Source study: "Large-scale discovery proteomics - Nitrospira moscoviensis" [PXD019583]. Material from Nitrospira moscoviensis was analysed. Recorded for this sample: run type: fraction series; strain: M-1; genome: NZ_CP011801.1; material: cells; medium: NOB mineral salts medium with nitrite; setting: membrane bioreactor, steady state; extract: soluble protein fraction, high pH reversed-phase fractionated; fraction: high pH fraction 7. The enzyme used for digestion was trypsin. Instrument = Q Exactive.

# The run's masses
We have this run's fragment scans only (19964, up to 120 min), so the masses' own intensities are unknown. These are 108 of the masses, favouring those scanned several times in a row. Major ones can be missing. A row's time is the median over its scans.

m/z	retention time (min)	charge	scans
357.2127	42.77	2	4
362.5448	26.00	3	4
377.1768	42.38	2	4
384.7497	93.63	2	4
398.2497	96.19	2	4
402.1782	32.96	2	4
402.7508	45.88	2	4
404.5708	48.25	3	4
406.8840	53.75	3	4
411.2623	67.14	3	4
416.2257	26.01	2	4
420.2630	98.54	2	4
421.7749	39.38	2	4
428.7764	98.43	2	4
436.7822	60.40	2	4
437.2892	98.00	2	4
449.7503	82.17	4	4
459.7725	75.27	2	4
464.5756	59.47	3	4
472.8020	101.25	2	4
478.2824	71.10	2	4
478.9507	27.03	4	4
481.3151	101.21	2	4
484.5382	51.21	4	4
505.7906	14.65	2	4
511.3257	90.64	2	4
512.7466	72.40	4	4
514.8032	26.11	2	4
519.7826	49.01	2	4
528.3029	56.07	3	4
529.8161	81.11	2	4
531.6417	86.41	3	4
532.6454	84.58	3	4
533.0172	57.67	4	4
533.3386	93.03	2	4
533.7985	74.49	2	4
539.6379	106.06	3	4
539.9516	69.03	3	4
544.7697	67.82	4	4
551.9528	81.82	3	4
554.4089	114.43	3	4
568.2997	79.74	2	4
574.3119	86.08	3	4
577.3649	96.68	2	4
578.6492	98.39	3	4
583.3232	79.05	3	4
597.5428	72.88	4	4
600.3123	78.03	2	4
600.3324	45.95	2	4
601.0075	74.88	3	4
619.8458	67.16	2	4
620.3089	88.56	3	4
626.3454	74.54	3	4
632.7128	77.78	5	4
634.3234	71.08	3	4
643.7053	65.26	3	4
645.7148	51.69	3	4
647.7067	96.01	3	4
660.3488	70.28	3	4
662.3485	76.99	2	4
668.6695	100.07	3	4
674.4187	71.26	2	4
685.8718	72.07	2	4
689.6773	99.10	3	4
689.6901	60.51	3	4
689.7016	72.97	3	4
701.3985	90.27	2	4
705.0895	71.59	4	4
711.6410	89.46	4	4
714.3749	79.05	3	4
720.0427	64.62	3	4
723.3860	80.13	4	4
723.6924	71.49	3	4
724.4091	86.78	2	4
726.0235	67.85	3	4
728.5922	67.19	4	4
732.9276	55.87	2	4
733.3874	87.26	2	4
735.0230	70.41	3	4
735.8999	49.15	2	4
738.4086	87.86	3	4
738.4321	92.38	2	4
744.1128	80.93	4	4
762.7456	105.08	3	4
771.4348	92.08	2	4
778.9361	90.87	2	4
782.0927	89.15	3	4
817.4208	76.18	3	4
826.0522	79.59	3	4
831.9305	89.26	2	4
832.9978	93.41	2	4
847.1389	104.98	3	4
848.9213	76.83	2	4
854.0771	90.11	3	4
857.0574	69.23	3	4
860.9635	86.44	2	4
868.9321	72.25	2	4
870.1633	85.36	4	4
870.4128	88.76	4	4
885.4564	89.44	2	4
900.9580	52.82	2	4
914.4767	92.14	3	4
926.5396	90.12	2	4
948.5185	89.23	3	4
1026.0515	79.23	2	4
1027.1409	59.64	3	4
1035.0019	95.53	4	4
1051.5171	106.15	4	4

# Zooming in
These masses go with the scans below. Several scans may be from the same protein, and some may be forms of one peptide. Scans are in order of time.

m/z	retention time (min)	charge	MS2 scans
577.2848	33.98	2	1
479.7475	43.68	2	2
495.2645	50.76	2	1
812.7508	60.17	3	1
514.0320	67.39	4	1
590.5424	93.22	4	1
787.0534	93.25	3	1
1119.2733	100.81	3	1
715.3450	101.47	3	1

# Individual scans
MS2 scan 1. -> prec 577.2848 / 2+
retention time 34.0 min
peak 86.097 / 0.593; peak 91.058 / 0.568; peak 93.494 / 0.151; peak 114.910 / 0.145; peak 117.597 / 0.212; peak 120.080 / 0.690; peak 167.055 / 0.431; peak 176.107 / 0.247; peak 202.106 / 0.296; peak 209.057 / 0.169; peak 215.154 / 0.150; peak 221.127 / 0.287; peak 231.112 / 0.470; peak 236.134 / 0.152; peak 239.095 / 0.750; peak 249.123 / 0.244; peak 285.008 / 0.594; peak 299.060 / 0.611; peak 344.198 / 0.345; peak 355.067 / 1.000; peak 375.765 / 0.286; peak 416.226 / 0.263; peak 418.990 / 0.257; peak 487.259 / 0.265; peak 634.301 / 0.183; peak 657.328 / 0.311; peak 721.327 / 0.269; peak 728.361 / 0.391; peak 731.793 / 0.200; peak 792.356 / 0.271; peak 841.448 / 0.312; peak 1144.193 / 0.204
Putative peptide: FTLASM[Oxidation]ASPGR (0.99)
Annotation:
y4	416.23
y5	487.26
y6	634.30
y7	721.33
y8	792.36
b2	249.12
y7-CH4SO	657.33
y9-CH4SO	841.45
b2-H2O	231.11
b3-H2O	344.20
a2	221.13
L/I immonium	86.10
F immonium	120.08

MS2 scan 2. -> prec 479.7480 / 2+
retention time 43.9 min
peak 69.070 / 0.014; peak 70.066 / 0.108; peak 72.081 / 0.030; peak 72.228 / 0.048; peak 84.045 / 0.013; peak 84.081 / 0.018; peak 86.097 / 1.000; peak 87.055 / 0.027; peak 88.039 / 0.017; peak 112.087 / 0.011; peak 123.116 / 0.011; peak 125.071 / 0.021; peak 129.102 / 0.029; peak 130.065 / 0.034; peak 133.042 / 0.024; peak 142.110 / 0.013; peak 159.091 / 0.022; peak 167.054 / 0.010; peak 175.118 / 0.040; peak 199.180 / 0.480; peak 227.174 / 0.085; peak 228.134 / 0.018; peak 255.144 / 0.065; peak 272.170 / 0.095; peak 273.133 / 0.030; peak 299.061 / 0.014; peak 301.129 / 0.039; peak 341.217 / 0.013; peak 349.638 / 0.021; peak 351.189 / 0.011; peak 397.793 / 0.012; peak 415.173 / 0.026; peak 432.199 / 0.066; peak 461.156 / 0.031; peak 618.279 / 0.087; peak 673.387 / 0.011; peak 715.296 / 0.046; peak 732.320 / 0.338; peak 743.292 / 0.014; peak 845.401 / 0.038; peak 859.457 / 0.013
Putative peptide: LINWC[Carbamidomethyl]PR (0.99)
Annotation:
y1	175.12
y2	272.17
y3	432.20
y4	618.28
y5	732.32
y6	845.40
b2	227.17
b3	341.22
y2-NH3	255.14
y3-NH3	415.17
y4-NH3^2	301.13
y5-NH3	715.30
a2	199.18
int IN	228.13
int NWC[Carbamidomethyl]	461.16
P immonium	70.07
L/I immonium	86.10
N immonium	87.06
R-NH3 immonium	112.09
C(cam) immonium	133.04
W immonium	159.09

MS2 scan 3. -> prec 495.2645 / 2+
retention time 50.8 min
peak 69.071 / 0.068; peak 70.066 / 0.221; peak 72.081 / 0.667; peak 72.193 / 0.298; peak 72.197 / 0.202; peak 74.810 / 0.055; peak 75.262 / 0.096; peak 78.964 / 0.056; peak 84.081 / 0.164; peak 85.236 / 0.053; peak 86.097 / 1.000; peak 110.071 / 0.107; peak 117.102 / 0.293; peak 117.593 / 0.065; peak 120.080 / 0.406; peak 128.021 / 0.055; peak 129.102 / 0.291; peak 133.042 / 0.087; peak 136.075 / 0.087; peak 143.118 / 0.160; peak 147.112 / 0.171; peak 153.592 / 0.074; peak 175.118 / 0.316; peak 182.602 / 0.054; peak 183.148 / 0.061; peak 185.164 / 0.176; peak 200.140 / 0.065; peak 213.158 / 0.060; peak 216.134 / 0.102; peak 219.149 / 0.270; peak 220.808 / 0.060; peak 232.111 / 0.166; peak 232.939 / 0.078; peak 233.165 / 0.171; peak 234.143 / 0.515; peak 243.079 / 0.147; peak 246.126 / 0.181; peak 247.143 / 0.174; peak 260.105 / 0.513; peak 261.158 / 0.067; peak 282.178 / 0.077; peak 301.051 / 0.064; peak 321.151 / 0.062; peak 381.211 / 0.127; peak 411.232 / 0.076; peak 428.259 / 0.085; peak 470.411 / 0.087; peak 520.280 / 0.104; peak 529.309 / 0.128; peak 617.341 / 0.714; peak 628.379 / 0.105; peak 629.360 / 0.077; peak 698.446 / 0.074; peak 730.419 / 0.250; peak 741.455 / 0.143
Putative peptide: VC[Carbamidomethyl]LPLTMR (0.40)
Annotation:
y1	175.12
y5	617.34
y6	730.42
b2	260.11
a2	232.11
P immonium	70.07
V immonium	72.08
L/I immonium	86.10
C(cam) immonium	133.04

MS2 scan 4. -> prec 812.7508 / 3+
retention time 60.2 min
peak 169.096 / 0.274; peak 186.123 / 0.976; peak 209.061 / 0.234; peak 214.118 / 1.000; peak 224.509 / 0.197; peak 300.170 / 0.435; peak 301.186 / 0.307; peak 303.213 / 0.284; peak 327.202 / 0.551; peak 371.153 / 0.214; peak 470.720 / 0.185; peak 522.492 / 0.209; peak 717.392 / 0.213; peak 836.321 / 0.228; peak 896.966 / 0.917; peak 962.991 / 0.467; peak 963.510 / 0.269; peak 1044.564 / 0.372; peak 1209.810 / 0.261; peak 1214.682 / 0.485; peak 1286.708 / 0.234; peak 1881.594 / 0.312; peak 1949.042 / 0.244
Putative peptide: NVLWMPGTDHAGIATQNVVEKR (0.90)
Annotation:
y2	303.21
y11	1214.68
y17^2	896.97
b2	214.12
b3	327.20
a2	186.12
int LW	300.17
int PGTD	371.15

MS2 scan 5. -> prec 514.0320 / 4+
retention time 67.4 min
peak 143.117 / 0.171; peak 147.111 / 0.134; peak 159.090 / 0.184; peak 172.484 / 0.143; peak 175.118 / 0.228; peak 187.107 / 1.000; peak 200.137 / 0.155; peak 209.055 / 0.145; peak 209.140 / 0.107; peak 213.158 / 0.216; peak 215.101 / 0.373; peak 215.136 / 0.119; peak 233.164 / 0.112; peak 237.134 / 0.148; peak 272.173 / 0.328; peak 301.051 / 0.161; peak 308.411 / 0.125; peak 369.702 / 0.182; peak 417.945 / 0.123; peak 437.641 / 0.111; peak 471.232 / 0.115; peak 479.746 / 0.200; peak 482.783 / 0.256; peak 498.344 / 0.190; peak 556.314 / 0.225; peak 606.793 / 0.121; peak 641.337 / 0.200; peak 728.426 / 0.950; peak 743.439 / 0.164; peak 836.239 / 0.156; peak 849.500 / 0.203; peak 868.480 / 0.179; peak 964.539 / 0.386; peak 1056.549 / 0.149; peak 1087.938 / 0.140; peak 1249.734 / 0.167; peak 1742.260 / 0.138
Putative peptide: HVIYAGLNIIGYGNHLAAR picked at isotope +1 (0.80)
Annotation:
y1	175.12
y7^2	369.70
y9^2	479.75
b2	237.13
b6	641.34
y9-NH3^2	471.23
a2	209.14

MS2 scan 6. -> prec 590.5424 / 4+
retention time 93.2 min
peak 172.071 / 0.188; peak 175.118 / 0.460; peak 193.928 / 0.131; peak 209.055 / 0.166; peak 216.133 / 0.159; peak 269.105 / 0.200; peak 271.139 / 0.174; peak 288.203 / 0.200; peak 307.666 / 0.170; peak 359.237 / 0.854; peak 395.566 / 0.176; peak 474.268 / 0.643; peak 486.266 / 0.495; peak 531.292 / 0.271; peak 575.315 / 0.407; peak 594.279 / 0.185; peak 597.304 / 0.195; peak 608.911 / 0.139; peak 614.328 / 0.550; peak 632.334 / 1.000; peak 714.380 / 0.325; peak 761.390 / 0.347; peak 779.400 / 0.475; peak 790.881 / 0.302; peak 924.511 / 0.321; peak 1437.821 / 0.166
Putative peptide: SKGNVIDPLHMMEQFGTDALR (0.99)
Annotation:
y1	175.12
y2	288.20
y3	359.24
y4	474.27
y5	575.32
y6	632.33
y7	779.40
b2	216.13
b5	486.27
b7	714.38
b9	924.51
b10^2	531.29
b14^2	790.88
y6-H2O	614.33
y6-H2O^2	307.67
y7-H2O	761.39
int GN	172.07
int HM	269.11
int GNV	271.14

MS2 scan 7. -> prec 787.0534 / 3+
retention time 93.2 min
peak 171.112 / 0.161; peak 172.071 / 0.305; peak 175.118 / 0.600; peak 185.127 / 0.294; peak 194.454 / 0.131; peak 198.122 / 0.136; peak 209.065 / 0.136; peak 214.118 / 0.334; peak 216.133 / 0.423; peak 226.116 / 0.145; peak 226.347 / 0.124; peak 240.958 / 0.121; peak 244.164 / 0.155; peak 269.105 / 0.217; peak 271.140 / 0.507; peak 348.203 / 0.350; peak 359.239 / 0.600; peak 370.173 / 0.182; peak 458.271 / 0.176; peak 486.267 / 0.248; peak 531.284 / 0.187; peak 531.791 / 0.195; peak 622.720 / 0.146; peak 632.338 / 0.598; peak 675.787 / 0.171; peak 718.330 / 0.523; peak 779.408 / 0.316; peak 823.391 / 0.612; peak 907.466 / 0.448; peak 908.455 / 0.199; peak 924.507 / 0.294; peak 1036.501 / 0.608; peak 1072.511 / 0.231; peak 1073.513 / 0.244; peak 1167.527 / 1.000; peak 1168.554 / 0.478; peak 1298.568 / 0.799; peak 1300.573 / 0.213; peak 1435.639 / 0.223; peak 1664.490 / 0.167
The same neutral mass as scan 6, at another charge and at about the same time. Shared peaks include that scan's b2, b5, b9, b10^2, y1, y3, y6 and y7.
Putative peptide: SKGNVIDPLHMMEQFGTDALR (0.99)
Annotation:
y1	175.12
y3	359.24
y6	632.34
y7	779.41
y8	907.47
y9	1036.50
y10	1167.53
y11	1298.57
y12	1435.64
y12^2	718.33
y14^2	823.39
y19^2	1072.51
b2	216.13
b5	486.27
b9	924.51
b10^2	531.28
b2-H2O	198.12
b4-NH3	370.17
a5	458.27
int GN	172.07
int AL	185.13
int NV	214.12
int HM	269.11
int GNV	271.14
int PLH	348.20
b10^2+i	531.79

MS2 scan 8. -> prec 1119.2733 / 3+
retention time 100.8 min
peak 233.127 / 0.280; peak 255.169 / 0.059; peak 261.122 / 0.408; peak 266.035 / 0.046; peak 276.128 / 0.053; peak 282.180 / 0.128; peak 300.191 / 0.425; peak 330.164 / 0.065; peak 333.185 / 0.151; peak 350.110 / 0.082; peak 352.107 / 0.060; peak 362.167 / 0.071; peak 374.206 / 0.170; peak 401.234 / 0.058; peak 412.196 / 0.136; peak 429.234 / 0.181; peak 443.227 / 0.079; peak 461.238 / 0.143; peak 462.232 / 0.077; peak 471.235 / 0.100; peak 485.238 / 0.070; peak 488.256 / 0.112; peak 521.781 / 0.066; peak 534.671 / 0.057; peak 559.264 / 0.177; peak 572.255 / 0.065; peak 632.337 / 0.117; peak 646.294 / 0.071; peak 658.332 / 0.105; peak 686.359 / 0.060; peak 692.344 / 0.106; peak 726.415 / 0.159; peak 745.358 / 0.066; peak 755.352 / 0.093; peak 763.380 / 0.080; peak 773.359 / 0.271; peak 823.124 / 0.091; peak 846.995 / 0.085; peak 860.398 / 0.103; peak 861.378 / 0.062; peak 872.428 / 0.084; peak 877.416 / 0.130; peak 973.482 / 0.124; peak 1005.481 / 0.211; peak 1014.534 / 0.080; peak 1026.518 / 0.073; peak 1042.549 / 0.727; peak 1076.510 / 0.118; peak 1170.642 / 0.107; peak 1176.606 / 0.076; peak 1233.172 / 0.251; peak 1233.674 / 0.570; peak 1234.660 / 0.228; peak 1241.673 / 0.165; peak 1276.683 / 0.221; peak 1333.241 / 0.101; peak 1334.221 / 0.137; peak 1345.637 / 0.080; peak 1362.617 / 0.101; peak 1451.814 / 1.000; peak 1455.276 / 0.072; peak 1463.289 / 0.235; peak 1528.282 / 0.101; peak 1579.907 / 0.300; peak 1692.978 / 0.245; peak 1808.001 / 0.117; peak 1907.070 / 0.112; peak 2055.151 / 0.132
Putative peptide: TVVEPYLSPQWFVDIKPLAKPAIEAVETGR picked at isotope +2 (0.99)
Annotation:
y3	333.19
y4	462.23
y6	632.34
y10	1042.55
y10^2	521.78
y11	1170.64
y12	1241.67
y14	1451.81
y14^2	726.42
y15	1579.91
y16	1692.98
y16^2	847.00
y17	1808.00
y18	1907.07
y22^2	1233.17
y23^2	1276.68
y24^2	1333.24
y26^2	1463.29
b3	300.19
b4	429.23
b3-H2O	282.18
a4	401.23
int PY-CO	233.13
int PY	261.12
int VET	330.16
int FVD	362.17
int PYL	374.21
int PQW	412.20
int PYLS	461.24
int PQWF	559.26
int PQWFV	658.33
int PQWFVD	773.36
y22^2+i	1233.67

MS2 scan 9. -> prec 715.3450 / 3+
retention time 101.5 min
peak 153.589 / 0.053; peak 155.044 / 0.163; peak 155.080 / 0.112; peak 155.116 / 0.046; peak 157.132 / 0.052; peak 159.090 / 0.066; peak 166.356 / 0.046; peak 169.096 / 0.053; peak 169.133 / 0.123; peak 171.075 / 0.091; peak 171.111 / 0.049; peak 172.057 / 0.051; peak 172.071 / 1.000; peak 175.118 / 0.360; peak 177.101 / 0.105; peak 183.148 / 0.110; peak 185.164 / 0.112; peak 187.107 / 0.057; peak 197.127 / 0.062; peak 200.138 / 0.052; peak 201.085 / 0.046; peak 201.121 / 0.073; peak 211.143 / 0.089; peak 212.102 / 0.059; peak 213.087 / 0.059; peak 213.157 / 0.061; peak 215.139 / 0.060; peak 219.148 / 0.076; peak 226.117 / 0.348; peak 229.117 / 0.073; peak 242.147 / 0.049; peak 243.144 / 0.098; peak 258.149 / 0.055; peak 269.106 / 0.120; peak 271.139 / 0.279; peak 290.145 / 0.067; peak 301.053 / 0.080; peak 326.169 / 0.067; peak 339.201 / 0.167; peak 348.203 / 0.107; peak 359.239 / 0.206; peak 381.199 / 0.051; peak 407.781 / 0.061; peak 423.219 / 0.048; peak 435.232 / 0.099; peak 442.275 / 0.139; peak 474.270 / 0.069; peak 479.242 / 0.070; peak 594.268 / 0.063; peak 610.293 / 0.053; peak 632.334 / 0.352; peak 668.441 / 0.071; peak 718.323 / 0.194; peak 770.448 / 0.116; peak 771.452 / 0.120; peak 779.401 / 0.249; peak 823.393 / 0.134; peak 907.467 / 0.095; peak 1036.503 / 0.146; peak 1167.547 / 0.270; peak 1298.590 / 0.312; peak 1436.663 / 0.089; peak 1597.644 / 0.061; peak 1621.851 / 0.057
Against scan 7, this peptide measures about 215.13 Da lighter. The peaks in common include that scan's y6, y7, y8, y9, y10, y11, y12^2 and y14^2. Moved by the same mass: scan 7's b5 to 271.14 (b3 here).
Putative peptide: GNVIDPLHMMEQFGTDALR (0.99)
Annotation:
y1	175.12
y3	359.24
y4	474.27
y6	632.33
y7	779.40
y8	907.47
y9	1036.50
y10	1167.55
y11	1298.59
y12^2	718.32
y14^2	823.39
b2	172.07
b3	271.14
y7-H2O^2	381.20
b2-NH3	155.04
a3	243.14
int PL-CO	183.15
int VI-CO	185.16
int ID-CO	201.12
int PL	211.14
int DP	213.09
int VI	213.16
int ID	229.12
int HM	269.11
int IDP	326.17
int PLH	348.20
int PLHM	479.24

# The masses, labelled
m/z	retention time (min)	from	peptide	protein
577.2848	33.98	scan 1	FTLASM[Oxidation]ASPGR	valS
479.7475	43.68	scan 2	LINWC[Carbamidomethyl]PR	valS
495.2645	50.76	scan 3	VC[Carbamidomethyl]LPLTMR (only a guess)	valS, if the peptide is right
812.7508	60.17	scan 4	NVLWMPGTDHAGIATQNVVEKR	valS
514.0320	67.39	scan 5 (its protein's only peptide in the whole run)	HVIYAGLNIIGYGNHLAAR picked at isotope +1 (uncertain)	nuoL, if the peptide is right (rests on one peptide)
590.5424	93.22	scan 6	SKGNVIDPLHMMEQFGTDALR	valS
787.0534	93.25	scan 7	SKGNVIDPLHMMEQFGTDALR	valS
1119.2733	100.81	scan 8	TVVEPYLSPQWFVDIKPLAKPAIEAVETGR picked at isotope +2	valS
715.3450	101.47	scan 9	GNVIDPLHMMEQFGTDALR	valS

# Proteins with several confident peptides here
- Scans 1, 2, 4, 6, 7, 8 and 9: 6 peptides of Valine--tRNA ligase (valS, A0A0K2GDE5). These scans cover residues 77-98, 176-182, 365-394 and 560-591 of its 913 residues. Scan 3 may belong here too.